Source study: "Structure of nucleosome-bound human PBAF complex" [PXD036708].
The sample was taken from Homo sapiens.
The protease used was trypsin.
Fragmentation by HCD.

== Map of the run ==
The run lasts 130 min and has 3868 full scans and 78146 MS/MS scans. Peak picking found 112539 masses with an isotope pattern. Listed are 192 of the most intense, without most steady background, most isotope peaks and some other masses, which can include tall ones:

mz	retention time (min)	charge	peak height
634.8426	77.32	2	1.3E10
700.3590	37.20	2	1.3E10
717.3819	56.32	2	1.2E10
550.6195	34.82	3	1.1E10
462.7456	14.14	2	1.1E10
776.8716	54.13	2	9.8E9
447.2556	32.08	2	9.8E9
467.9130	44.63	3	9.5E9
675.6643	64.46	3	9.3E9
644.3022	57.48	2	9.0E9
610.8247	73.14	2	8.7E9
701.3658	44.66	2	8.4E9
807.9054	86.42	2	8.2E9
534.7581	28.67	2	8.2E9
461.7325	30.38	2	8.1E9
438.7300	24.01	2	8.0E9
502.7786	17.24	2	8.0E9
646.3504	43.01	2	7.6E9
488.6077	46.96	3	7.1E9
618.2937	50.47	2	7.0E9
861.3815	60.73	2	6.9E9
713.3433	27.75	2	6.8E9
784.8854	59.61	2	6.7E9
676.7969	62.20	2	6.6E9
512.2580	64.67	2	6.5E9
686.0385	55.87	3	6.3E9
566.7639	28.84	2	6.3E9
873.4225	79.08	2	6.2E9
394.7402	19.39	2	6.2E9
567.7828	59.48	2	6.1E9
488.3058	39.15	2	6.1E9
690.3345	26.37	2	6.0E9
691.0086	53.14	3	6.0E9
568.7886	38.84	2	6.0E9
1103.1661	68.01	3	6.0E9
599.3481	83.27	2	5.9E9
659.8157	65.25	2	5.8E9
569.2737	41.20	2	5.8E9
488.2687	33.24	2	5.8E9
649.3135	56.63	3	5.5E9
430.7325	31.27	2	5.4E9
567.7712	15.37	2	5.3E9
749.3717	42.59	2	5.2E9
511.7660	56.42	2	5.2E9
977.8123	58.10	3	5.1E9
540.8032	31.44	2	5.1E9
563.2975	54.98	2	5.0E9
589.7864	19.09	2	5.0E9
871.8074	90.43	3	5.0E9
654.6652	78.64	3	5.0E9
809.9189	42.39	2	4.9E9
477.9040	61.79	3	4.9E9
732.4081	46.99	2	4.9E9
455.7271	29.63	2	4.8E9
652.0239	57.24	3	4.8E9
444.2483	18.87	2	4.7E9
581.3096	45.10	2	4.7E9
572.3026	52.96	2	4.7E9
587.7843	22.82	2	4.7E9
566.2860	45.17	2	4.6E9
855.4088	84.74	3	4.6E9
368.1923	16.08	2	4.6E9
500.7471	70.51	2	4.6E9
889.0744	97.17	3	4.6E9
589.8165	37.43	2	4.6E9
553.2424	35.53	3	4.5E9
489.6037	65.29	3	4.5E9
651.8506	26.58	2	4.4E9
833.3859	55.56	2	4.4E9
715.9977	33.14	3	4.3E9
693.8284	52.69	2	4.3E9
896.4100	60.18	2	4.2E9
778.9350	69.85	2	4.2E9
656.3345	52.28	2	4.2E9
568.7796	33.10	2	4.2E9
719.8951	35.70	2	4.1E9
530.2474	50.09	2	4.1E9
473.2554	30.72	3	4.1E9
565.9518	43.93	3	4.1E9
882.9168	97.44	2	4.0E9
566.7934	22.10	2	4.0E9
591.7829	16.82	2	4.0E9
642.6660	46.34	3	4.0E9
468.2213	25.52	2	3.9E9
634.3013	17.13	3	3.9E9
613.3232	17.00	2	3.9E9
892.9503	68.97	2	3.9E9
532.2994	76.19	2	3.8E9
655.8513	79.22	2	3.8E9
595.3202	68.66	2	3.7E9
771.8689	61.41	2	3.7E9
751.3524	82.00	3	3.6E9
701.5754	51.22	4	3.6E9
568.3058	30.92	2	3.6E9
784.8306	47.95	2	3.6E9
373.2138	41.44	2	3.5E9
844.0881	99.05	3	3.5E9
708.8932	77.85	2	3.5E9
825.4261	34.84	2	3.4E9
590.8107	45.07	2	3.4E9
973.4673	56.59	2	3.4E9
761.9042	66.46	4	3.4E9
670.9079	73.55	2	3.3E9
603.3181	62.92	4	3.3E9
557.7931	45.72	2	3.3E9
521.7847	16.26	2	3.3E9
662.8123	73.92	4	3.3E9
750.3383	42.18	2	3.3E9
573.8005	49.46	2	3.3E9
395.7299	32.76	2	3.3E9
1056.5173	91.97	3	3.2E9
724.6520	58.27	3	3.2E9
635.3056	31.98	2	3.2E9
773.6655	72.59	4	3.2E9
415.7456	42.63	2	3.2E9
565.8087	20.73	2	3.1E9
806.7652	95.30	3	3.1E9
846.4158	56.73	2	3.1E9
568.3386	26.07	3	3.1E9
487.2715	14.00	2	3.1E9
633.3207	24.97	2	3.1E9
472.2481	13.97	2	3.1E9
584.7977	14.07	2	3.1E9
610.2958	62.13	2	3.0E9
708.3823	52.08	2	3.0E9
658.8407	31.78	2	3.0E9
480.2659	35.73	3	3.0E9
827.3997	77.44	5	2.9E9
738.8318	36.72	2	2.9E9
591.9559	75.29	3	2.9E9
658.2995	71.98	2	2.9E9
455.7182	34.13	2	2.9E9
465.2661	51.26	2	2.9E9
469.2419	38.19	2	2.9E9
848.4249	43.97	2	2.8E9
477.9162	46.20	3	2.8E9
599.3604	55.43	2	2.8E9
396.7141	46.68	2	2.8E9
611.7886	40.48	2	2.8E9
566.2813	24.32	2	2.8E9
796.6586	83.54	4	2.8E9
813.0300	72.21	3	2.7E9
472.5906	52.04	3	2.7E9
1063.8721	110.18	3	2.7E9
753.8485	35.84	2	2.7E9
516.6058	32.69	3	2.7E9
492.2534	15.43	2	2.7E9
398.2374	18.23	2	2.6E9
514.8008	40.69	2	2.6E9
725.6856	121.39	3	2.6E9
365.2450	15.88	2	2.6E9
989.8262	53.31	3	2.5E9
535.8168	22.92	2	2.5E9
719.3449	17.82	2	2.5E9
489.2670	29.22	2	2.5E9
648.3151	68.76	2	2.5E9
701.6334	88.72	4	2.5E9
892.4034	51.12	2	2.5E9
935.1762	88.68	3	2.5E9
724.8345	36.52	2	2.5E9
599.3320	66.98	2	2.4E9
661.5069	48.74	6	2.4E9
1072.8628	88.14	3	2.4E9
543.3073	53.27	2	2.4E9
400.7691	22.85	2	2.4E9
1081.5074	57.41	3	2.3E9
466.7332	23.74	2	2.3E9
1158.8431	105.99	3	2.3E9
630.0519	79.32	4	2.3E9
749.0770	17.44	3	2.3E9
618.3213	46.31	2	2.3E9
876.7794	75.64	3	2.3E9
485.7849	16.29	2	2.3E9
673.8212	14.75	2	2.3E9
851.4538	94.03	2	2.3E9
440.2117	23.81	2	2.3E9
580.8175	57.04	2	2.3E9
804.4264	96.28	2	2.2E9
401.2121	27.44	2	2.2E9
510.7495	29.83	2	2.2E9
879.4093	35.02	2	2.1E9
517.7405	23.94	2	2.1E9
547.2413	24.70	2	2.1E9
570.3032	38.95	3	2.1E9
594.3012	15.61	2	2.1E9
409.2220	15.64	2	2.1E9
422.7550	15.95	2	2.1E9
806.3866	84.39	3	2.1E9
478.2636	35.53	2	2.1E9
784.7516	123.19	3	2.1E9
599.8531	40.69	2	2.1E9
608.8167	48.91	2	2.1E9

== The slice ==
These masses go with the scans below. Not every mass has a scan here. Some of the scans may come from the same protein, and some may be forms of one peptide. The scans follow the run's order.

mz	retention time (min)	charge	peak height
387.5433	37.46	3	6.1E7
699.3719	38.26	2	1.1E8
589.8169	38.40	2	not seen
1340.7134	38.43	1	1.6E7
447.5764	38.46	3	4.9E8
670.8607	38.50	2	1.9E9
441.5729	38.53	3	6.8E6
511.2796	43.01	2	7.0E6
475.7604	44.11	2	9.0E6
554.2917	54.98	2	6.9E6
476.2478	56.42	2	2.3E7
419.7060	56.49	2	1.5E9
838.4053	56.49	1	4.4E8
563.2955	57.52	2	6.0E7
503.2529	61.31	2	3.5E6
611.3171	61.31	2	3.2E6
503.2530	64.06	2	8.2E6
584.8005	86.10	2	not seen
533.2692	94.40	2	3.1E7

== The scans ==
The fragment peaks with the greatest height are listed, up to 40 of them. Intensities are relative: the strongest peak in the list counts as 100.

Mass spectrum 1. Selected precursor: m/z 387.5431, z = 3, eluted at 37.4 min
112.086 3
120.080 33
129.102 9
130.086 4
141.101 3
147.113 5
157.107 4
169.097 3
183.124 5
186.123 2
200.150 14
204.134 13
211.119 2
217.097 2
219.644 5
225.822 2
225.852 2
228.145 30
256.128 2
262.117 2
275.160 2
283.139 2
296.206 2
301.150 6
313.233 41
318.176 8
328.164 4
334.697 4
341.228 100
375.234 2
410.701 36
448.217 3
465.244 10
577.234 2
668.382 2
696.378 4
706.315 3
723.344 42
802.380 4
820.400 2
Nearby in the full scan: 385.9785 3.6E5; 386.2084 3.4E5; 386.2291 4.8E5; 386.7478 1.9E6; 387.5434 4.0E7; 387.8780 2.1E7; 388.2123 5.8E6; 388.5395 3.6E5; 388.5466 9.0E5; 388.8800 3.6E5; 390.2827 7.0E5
Peaks accounted for: 341.228: b3; 723.344: y6; 313.233: a3; 410.701: y7++; 120.080: imm F; 228.145: b2; 200.150: a2; 204.134: y2; 465.244: y4; 129.102: y1-H2O; 318.176: y3; 301.150: y3-NH3; 219.644: b4++; 147.113: y1; 696.378: b6; 802.380: y7-H2O; 130.086: y1-NH3; 448.217: y4-NH3; 706.315: y6-NH3; 112.086: imm R-NH3; 275.160: b5++; 211.119: b2-NH3; 668.382: a6; 262.117: internal FN; 820.400: y7; 186.123: y2-H2O
Proposed sequence: RALPE(-h2o)FFNGK 0.90
Source protein: SWI/SNF complex subunit SMARCC1 (SMARCC1, Q92922) (or a close relative)

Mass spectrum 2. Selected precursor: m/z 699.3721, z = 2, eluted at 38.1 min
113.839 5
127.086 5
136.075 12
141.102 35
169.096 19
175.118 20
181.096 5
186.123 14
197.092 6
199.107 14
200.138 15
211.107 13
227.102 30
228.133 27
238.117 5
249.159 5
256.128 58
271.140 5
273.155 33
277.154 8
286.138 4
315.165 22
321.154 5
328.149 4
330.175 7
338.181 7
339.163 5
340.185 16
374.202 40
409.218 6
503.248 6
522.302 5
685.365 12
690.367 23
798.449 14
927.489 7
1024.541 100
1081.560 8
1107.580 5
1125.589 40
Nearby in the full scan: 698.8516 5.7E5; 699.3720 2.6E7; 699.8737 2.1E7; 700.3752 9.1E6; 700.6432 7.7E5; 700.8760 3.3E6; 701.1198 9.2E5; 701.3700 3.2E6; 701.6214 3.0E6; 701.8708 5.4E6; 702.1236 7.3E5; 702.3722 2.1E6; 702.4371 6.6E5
Peaks accounted for: 1024.541: y8; 256.128: b2-NH3; 374.202: b3; 1125.589: y9; 273.155: b2; 227.102: internal PE; 690.367: precursor-H2O++; 175.118: y1; 340.185: internal PEI; 798.449: y6; 199.107: internal TP; 685.365: y5; 136.075: imm Y; 277.154: internal IY; 338.181: y2; 927.489: y7; 409.218: y3; 503.248: internal PEIY; 321.154: y2-NH3; 522.302: y4; 1107.580: y9-H2O; 249.159: internal IY-CO; 181.096: internal TP-H2O; 328.149: internal TPE
Proposed sequence: SK(cam)TPEIYLAYR 0.40; or (cam)-SKTPEIYLAYR 0.30; or something unlisted 0.30
Too few site-determining ions to place the modification firmly.
Source protein: SWI/SNF complex subunit SMARCC1 (SMARCC1, Q92922) (or a close relative), if the peptide is right

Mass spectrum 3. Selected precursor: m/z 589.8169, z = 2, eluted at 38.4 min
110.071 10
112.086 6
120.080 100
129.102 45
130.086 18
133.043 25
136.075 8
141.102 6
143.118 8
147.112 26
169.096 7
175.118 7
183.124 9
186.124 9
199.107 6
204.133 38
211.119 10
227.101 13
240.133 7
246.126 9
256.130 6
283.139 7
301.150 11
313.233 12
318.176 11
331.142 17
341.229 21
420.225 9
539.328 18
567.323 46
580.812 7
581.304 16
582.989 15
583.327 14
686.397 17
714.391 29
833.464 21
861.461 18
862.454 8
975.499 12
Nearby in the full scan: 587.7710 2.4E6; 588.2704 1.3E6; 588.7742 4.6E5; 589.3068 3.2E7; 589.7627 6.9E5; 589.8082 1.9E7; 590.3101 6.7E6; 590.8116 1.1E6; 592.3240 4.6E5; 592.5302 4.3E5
Compared with scan 1, the neutral mass is about 18.01 Da heavier. Shared peaks include scan 1's b3, y1, y2 and y3. Shifted by that mass: scan 1's b6 to 714.391.
Peaks accounted for: 120.080: imm F; 567.323: b5; 129.102: y1-H2O; 204.133: y2; 714.391: b6; 147.112: y1; 341.229: b3; 833.464: a7; 130.086: y1-NH3; 539.328: a5; 861.461: b7; 686.397: a6; 581.304: precursor-NH3++; 227.101: internal PE; 975.499: b8; 313.233: a3; 301.150: y3-NH3; 318.176: y3; 211.119: b2-NH3; 186.124: y2-H2O; 580.812: precursor-H2O++; 199.107: internal PE-CO; 112.086: imm R-NH3
Proposed sequence: RALPEFFNGK 0.99
Source protein: SWI/SNF complex subunit SMARCC1 (SMARCC1, Q92922) (or a close relative)

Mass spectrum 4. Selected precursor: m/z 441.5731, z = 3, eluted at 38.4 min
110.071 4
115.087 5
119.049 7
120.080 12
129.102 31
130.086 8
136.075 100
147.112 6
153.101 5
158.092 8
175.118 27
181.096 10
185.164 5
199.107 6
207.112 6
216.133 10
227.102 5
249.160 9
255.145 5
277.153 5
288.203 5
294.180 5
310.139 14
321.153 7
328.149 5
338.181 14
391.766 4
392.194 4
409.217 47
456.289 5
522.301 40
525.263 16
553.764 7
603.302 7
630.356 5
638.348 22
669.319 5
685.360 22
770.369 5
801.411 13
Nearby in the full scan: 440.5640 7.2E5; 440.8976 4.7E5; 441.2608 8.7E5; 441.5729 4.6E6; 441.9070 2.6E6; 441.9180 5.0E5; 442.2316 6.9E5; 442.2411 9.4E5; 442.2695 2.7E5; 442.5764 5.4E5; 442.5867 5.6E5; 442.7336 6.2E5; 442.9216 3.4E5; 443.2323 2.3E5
Peaks accounted for: 136.075: imm Y; 409.217: y3; 522.301: y4; 175.118: y1; 638.348: b6; 685.360: y5; 525.263: b5; 310.139: internal T(-h2o)PE; 338.181: y2; 801.411: b7; 181.096: internal T(-h2o)P; 216.133: b2; 249.160: internal IY-CO; 158.092: y1-NH3; 321.153: y2-NH3; 199.107: b2-NH3; 153.101: internal T(-h2o)P-CO; 277.153: internal IY; 227.102: internal PE; 392.194: y3-NH3
Proposed sequence: SKT(-h2o)PEIYLAYR 0.55; or SKTPE(-h2o)IYLAYR 0.30; or S(-h2o)KTPEIYLAYR 0.05
Too few site-determining ions to place the modification firmly.
Source protein: SWI/SNF complex subunit SMARCC1 (SMARCC1, Q92922) (or a close relative)

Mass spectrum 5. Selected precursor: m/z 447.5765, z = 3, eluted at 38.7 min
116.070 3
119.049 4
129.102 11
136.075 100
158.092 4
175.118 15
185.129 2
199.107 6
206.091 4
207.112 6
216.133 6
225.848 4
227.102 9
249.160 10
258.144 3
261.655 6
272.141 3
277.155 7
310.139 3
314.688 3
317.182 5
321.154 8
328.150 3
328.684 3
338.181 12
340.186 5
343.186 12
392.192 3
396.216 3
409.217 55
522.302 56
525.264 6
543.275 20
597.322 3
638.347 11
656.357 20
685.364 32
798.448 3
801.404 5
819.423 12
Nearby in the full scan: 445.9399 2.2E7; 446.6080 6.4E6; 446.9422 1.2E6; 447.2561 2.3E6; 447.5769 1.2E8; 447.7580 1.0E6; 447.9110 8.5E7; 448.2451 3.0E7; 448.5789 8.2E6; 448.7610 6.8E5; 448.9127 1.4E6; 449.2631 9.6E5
Peaks accounted for: 136.075: imm Y; 522.302: y4; 409.217: y3; 685.364: y5; 656.357: b6; 543.275: b5; 175.118: y1; 343.186: y5++; 819.423: b7; 338.181: y2; 638.347: b6-H2O; 249.160: internal IY-CO; 227.102: internal PE; 321.154: y2-NH3; 277.155: internal IY; 216.133: b2; 261.655: y4++; 525.264: b5-H2O; 199.107: b2-NH3; 317.182: b3; 801.404: b7-H2O; 340.186: internal PEI; 158.092: y1-NH3; 310.139: internal TPE-H2O; 798.448: y6; 328.150: internal TPE; 328.684: b6++; 392.192: y3-NH3; 272.141: b5++; 185.129: internal LA
Proposed sequence: SKTPEIYLAYR 0.99
Source protein: SWI/SNF complex subunit SMARCC1 (SMARCC1, Q92922) (or a close relative)

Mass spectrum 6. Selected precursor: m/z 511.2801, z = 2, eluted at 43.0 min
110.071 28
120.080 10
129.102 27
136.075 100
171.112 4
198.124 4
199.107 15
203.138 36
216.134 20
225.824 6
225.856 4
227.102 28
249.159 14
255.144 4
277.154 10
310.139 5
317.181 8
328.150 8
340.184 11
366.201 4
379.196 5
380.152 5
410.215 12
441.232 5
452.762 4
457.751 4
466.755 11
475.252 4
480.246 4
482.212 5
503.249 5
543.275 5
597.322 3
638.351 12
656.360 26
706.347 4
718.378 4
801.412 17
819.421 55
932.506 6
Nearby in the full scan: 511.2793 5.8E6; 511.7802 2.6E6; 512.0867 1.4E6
Relative to scan 5, the neutral mass is about 319.16 Da lighter. The peaks in common include that scan's b2, b3, b5, b6 and b7. Moved by the same mass: that scan's y4 to 203.138 (y2 here), y5 to 366.201 (y3 here).
Peaks accounted for: 136.075: imm Y; 819.421: b7; 203.138: y2; 227.102: internal PE; 656.360: b6; 216.134: b2; 801.412: b7-H2O; 199.107: b2-NH3; 249.159: internal IY-CO; 638.351: b6-H2O; 410.215: b7++; 340.184: internal PEI; 466.755: b8++; 277.154: internal IY; 328.150: internal TPE; 317.181: b3; 932.506: b8; 543.275: b5; 310.139: internal TPE-H2O; 503.249: internal PEIY; 441.232: internal TPEI; 366.201: y3; 198.124: b2-H2O; 457.751: b8-H2O++
Proposed sequence: SKTPEIYLA 0.99
Source protein: SWI/SNF complex subunit SMARCC1 (SMARCC1, Q92922) (or a close relative)

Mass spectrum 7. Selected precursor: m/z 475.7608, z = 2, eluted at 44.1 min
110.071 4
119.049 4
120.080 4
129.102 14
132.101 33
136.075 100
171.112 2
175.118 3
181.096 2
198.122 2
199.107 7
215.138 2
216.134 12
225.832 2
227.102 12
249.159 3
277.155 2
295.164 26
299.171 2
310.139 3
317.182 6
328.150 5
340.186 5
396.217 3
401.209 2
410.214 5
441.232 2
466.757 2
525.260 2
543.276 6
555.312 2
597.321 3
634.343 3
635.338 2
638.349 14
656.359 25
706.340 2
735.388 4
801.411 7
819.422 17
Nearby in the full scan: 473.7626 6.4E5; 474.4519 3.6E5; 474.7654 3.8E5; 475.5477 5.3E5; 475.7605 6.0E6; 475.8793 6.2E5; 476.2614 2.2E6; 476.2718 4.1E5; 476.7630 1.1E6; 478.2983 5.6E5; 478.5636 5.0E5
Relative to scan 6, this peptide measures about 71.04 Da lighter. The peaks in common include scan 6's b2, b3, b5, b6, b7 and b7++. Shifted by that mass: scan 6's y2 to 132.101 (y1 here), y3 to 295.164 (y2 here).
Peaks accounted for: 136.075: imm Y; 132.101: y1; 295.164: y2; 656.359: b6; 819.422: b7; 638.349: b6-H2O; 216.134: b2; 227.102: internal PE; 199.107: b2-NH3; 801.411: b7-H2O; 543.276: b5; 317.182: b3; 410.214: b7++; 340.186: internal PEI; 328.150: internal TPE; 735.388: y6; 310.139: internal TPE-H2O; 634.343: y5; 466.757: precursor-H2O++; 441.232: internal TPEI; 401.209: b7-H2O++; 525.260: b5-H2O; 299.171: b3-H2O; 198.122: b2-H2O; 277.155: y2-H2O
Proposed sequence: SKTPEIYL 0.98
Source protein: SWI/SNF complex subunit SMARCC1 (SMARCC1, Q92922) (or a close relative)

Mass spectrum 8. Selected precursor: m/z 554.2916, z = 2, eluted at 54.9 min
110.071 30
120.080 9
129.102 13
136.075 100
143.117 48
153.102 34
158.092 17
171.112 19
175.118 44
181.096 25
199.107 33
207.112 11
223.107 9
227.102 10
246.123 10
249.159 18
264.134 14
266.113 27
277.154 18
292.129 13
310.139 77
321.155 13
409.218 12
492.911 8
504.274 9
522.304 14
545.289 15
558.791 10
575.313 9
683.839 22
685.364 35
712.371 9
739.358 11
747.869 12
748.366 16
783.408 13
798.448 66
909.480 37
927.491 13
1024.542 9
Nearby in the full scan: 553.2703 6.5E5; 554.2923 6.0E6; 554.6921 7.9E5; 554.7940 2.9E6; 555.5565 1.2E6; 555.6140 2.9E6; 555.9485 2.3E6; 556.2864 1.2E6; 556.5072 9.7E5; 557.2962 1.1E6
Relative to scan 5, this peptide measures about 233.14 Da lighter. Shared peaks include that scan's y1, y3, y4, y5 and y6. Moved by the same mass: scan 5's b5 to 310.139 (b3 here).
Peaks accounted for: 136.075: imm Y; 310.139: b3; 798.448: y6; 175.118: y1; 909.480: y7-H2O; 685.364: y5; 153.102: a2; 199.107: internal PE-CO; 181.096: b2; 277.154: internal IY; 249.159: internal IY-CO; 158.092: y1-NH3; 545.289: precursor-H2O++; 522.304: y4; 927.491: y7; 292.129: b3-H2O; 321.155: y2-NH3; 409.218: y3; 227.102: internal PE; 1024.542: y8
Proposed sequence: T(-h2o)PEIYLAYR 0.80; or TPE(-h2o)IYLAYR 0.10
Too few site-determining ions to place the modification firmly.
Source protein: SWI/SNF complex subunit SMARCC1 (SMARCC1, Q92922) (or a close relative)

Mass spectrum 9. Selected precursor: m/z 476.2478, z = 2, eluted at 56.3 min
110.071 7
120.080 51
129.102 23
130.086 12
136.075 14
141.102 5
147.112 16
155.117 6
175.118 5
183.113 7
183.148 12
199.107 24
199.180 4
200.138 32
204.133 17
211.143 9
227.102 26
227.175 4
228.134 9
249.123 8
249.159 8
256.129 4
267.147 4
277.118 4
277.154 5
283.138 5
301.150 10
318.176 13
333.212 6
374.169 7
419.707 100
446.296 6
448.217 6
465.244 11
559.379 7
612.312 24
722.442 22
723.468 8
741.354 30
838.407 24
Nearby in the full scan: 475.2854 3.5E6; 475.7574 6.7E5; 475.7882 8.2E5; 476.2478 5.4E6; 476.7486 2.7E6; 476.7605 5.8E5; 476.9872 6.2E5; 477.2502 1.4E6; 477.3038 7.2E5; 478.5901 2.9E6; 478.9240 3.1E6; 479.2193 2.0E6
Compared with scan 3, this peptide measures about 227.14 Da lighter. Recurring here: scan 3's y1, y2 and y3.
Peaks accounted for: 419.707: y7++; 120.080: imm F; 741.354: y6; 227.102: internal PE; 838.407: y7; 612.312: y5; 199.107: internal PE-CO; 129.102: y1-H2O; 204.133: y2; 147.112: y1; 318.176: y3; 183.148: a2; 130.086: y1-NH3; 465.244: y4; 301.150: y3-NH3; 211.143: b2; 249.123: internal EF-CO; 374.169: internal PEF; 448.217: y4-NH3; 277.118: internal EF
Proposed sequence: LPEFFNGK 0.99
Source protein: SWI/SNF complex subunit SMARCC1 (SMARCC1, Q92922) (or a close relative)

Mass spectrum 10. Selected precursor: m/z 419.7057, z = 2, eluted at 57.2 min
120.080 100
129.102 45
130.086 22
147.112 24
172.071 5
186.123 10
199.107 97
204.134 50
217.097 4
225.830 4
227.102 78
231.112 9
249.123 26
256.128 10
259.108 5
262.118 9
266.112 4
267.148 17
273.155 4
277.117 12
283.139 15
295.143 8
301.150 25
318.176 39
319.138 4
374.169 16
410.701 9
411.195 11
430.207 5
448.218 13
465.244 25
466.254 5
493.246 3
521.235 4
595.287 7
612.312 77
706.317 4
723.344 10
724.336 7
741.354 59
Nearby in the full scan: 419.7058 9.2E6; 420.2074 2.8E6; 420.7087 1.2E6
Against scan 9, this peptide measures about 113.08 Da lighter. Shared peaks include scan 9's y1, y2, y3, y4, y5 and y6.
Peaks accounted for: 120.080: imm F; 199.107: a2; 227.102: b2; 612.312: y5; 741.354: y6; 204.134: y2; 129.102: y1-H2O; 318.176: y3; 249.123: internal EF-CO; 301.150: y3-NH3; 465.244: y4; 147.112: y1; 130.086: y1-NH3; 267.148: internal FF-CO; 374.169: b3; 448.218: y4-NH3; 277.117: internal EF; 411.195: precursor-NH3++; 723.344: y6-H2O; 186.123: y2-H2O; 410.701: precursor-H2O++; 262.118: internal FN; 295.143: internal FF; 595.287: y5-NH3; 172.071: internal NG; 259.108: internal EF-H2O; 319.138: internal FNG; 521.235: b4; 493.246: a4
Proposed sequence: PEFFNGK 0.99
Source protein: SWI/SNF complex subunit SMARCC1 (SMARCC1, Q92922) (or a close relative)

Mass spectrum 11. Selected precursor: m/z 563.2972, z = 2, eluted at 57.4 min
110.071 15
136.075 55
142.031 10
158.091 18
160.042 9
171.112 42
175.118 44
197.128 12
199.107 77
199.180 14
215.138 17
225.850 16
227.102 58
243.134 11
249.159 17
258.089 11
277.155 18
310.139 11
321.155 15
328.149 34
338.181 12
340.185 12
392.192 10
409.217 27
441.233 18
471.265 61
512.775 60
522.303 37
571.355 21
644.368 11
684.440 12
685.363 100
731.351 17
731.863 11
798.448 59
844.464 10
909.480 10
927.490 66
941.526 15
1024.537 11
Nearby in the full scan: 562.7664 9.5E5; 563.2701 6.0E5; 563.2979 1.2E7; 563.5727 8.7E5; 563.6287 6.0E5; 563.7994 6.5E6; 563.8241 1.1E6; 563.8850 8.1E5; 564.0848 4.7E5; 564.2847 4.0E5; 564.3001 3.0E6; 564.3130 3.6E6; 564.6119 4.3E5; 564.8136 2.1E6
Relative to scan 5, the neutral mass is about 215.13 Da lighter. Recurring here: scan 5's y1, y2, y3, y4, y5 and y6. Shifted by that mass: scan 5's b5 to 328.149 (b3 here), b6 to 441.233 (b4 here).
Peaks accounted for: 685.363: y5; 199.107: b2; 927.490: y7; 512.775: y8++; 798.448: y6; 227.102: internal PE; 136.075: imm Y; 175.118: y1; 171.112: a2; 522.303: y4; 328.149: b3; 409.217: y3; 441.233: b4; 158.091: y1-NH3; 277.155: internal IY; 215.138: internal EI-CO; 249.159: internal IY-CO; 321.155: y2-NH3; 338.181: y2; 340.185: internal PEI; 243.134: internal EI; 310.139: b3-H2O; 1024.537: y8; 909.480: y7-H2O; 392.192: y3-NH3
Proposed sequence: TPEIYLAYR 0.99
Source protein: SWI/SNF complex subunit SMARCC1 (SMARCC1, Q92922) (or a close relative)

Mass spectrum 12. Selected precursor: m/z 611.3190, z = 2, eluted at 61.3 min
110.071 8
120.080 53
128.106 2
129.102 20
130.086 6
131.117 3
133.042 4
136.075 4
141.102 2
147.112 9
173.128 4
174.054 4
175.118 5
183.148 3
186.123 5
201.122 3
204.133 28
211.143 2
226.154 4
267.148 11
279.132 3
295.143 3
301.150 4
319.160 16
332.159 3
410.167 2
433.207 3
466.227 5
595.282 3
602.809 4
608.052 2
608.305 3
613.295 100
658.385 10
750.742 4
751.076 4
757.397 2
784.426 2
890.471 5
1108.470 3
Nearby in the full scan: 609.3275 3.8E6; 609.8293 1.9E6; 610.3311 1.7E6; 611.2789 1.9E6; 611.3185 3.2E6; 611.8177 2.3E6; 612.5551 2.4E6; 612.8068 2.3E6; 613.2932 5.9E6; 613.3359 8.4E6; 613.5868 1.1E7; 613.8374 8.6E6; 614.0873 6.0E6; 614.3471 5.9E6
Peaks accounted for: 120.080: imm F; 204.133: y2; 129.102: y1-H2O; 147.112: y1; 130.086: y1-NH3; 186.123: y2-H2O; 301.150: y3-NH3; 602.809: precursor-NH3++; 595.282: y5-NH3; 757.397: b6
Proposed sequence: (carb)-RALPEFFNGK 0.35; or something unlisted 0.65
Source protein: SWI/SNF complex subunit SMARCC1 (SMARCC1, Q92922) (or a close relative), if the peptide is right

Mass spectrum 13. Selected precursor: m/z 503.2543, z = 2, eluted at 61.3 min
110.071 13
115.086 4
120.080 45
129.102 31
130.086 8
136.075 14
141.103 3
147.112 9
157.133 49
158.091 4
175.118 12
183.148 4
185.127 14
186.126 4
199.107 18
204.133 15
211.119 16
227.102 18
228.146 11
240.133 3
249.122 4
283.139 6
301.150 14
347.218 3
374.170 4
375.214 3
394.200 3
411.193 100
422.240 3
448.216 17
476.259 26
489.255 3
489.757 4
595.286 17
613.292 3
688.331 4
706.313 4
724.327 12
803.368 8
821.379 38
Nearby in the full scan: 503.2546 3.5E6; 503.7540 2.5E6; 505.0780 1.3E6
Peaks accounted for: no assignments
Proposed sequence: unassigned

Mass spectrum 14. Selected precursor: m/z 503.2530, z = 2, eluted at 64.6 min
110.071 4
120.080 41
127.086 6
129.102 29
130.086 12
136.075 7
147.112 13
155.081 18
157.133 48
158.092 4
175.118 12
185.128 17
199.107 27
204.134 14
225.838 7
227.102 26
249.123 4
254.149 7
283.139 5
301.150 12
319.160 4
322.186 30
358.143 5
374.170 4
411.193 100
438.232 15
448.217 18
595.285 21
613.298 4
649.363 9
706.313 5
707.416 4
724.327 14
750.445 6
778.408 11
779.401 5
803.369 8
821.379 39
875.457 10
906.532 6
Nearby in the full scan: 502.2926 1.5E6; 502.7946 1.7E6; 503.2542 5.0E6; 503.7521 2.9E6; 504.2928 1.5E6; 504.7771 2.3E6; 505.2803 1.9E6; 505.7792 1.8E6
Peaks accounted for: 411.193: y7++; 157.133: a2; 120.080: imm F; 821.379: y7; 129.102: y1-H2O; 199.107: internal PE-CO; 227.102: internal PE; 595.285: y5; 448.217: y4; 185.128: b2; 204.134: y2; 724.327: y6; 147.112: y1; 301.150: y3; 130.086: y1-NH3; 803.369: y7-H2O; 283.139: y3-H2O; 706.313: y6-H2O; 374.170: internal PEF
Proposed sequence: ALPEFFN(-nh3)GK 0.75; or something unlisted 0.25
Source protein: SWI/SNF complex subunit SMARCC1 (SMARCC1, Q92922) (or a close relative), if the peptide is right

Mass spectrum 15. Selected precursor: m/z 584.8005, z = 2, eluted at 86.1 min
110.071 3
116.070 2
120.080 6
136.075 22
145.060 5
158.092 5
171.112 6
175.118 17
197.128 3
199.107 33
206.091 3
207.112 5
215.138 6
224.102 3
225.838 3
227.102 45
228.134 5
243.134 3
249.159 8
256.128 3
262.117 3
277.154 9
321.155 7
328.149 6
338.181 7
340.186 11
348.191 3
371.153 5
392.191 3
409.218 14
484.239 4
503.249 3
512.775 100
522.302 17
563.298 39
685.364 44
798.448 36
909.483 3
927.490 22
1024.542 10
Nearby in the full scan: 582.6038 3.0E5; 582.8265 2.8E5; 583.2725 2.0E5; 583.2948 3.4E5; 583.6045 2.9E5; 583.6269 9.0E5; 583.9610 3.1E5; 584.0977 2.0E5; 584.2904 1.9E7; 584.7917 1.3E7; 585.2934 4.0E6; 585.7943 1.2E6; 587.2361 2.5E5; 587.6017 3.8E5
Relative to scan 11, this peptide measures about 43.01 Da heavier. Shared peaks include scan 11's y2, y3, y4, y5, y6, y7, y8 and y8++. Shifted by that mass: that scan's b3 to 371.153, b4 to 484.239.
Peaks accounted for: 512.775: y8++; 227.102: internal PE; 685.364: y5; 798.448: y6; 199.107: internal PE-CO; 136.075: imm Y; 927.490: y7; 522.302: y4; 175.118: y1; 409.218: y3; 340.186: internal PEI; 1024.542: y8; 277.154: internal IY; 249.159: internal IY-CO; 321.155: y2-NH3; 338.181: y2; 215.138: internal EI-CO; 158.092: y1-NH3; 371.153: b3; 145.060: b1; 484.239: b4; 392.191: y3-NH3; 909.483: y7-H2O; 243.134: internal EI; 348.191: internal YLA; 224.102: b2-H2O; 503.249: internal PEIY
Proposed sequence: (carb)-TPEIYLAYR 0.90
Source protein: SWI/SNF complex subunit SMARCC1 (SMARCC1, Q92922) (or a close relative)

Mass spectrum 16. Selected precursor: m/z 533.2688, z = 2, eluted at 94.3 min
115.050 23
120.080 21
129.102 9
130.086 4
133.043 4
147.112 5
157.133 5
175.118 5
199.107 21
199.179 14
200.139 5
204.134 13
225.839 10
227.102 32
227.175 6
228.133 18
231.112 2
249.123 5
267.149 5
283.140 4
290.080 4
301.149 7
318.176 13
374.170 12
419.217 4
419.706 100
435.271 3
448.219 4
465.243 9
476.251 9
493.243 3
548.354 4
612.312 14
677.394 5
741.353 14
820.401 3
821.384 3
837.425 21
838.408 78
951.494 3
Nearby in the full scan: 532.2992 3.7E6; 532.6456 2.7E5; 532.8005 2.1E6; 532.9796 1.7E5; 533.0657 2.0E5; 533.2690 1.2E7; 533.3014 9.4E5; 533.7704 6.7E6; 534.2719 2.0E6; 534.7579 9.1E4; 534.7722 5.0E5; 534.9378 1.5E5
Compared with scan 3, the neutral mass is about 113.10 Da lighter. Shared peaks include scan 3's y1, y2 and y3. Shifted by that mass: that scan's b3 to 228.133 (b2 here).
Peaks accounted for: 419.706: y7++; 838.408: y7; 227.102: internal PE; 115.050: b1; 120.080: imm F; 199.107: internal PE-CO; 228.133: b2; 612.312: y5; 741.353: y6; 204.134: y2; 318.176: y3; 374.170: internal PEF; 476.251: y8++; 129.102: y1-H2O; 465.243: y4; 301.149: y3-NH3; 147.112: y1; 200.139: a2; 130.086: y1-NH3; 448.219: y4-NH3; 821.384: y7-NH3; 951.494: y8; 820.401: y7-H2O
Proposed sequence: (carb)-ALPEFFNGK 0.85; or something unlisted 0.15
Source protein: SWI/SNF complex subunit SMARCC1 (SMARCC1, Q92922) (or a close relative)

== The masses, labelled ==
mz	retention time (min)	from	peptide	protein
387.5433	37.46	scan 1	RALPE(-h2o)FFNGK	SMARCC1 (or a close relative)
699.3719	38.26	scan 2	SK(cam)TPEIYLAYR (only a guess)	SMARCC1 (or a close relative), if the peptide is right
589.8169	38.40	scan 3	RALPEFFNGK	SMARCC1 (or a close relative)
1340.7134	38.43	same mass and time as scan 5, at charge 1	SKTPEIYLAYR	SMARCC1 (or a close relative)
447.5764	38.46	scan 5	SKTPEIYLAYR	SMARCC1 (or a close relative)
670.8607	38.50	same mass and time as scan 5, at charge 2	SKTPEIYLAYR	SMARCC1 (or a close relative)
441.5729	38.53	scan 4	SKT(-h2o)PEIYLAYR (site uncertain)	SMARCC1 (or a close relative)
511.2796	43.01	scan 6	SKTPEIYLA	SMARCC1 (or a close relative)
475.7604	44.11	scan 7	SKTPEIYL	SMARCC1 (or a close relative)
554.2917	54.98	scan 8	T(-h2o)PEIYLAYR (site uncertain)	SMARCC1 (or a close relative)
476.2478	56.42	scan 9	LPEFFNGK	SMARCC1 (or a close relative)
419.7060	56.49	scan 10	PEFFNGK	SMARCC1 (or a close relative)
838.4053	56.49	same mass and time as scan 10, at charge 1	PEFFNGK	SMARCC1 (or a close relative)
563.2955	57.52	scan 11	TPEIYLAYR	SMARCC1 (or a close relative)
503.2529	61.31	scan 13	no label	-
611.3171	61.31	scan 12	(carb)-RALPEFFNGK (only a guess)	SMARCC1 (or a close relative), if the peptide is right
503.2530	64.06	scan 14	ALPEFFN(-nh3)GK (uncertain)	SMARCC1 (or a close relative), if the peptide is right
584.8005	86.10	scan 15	(carb)-TPEIYLAYR	SMARCC1 (or a close relative)
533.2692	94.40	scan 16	(carb)-ALPEFFNGK	SMARCC1 (or a close relative)

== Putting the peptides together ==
- Scans 1, 3, 4, 5, 6, 7, 8, 9, 10, 11, 15 and 16: 8 peptides of SWI/SNF complex subunit SMARCC1 (SMARCC1, Q92922). These scans cover residues 469-478 and 481-491 of its 1105 residues. Each could also come from a close relative. Scans 2, 12 and 14 may belong here too.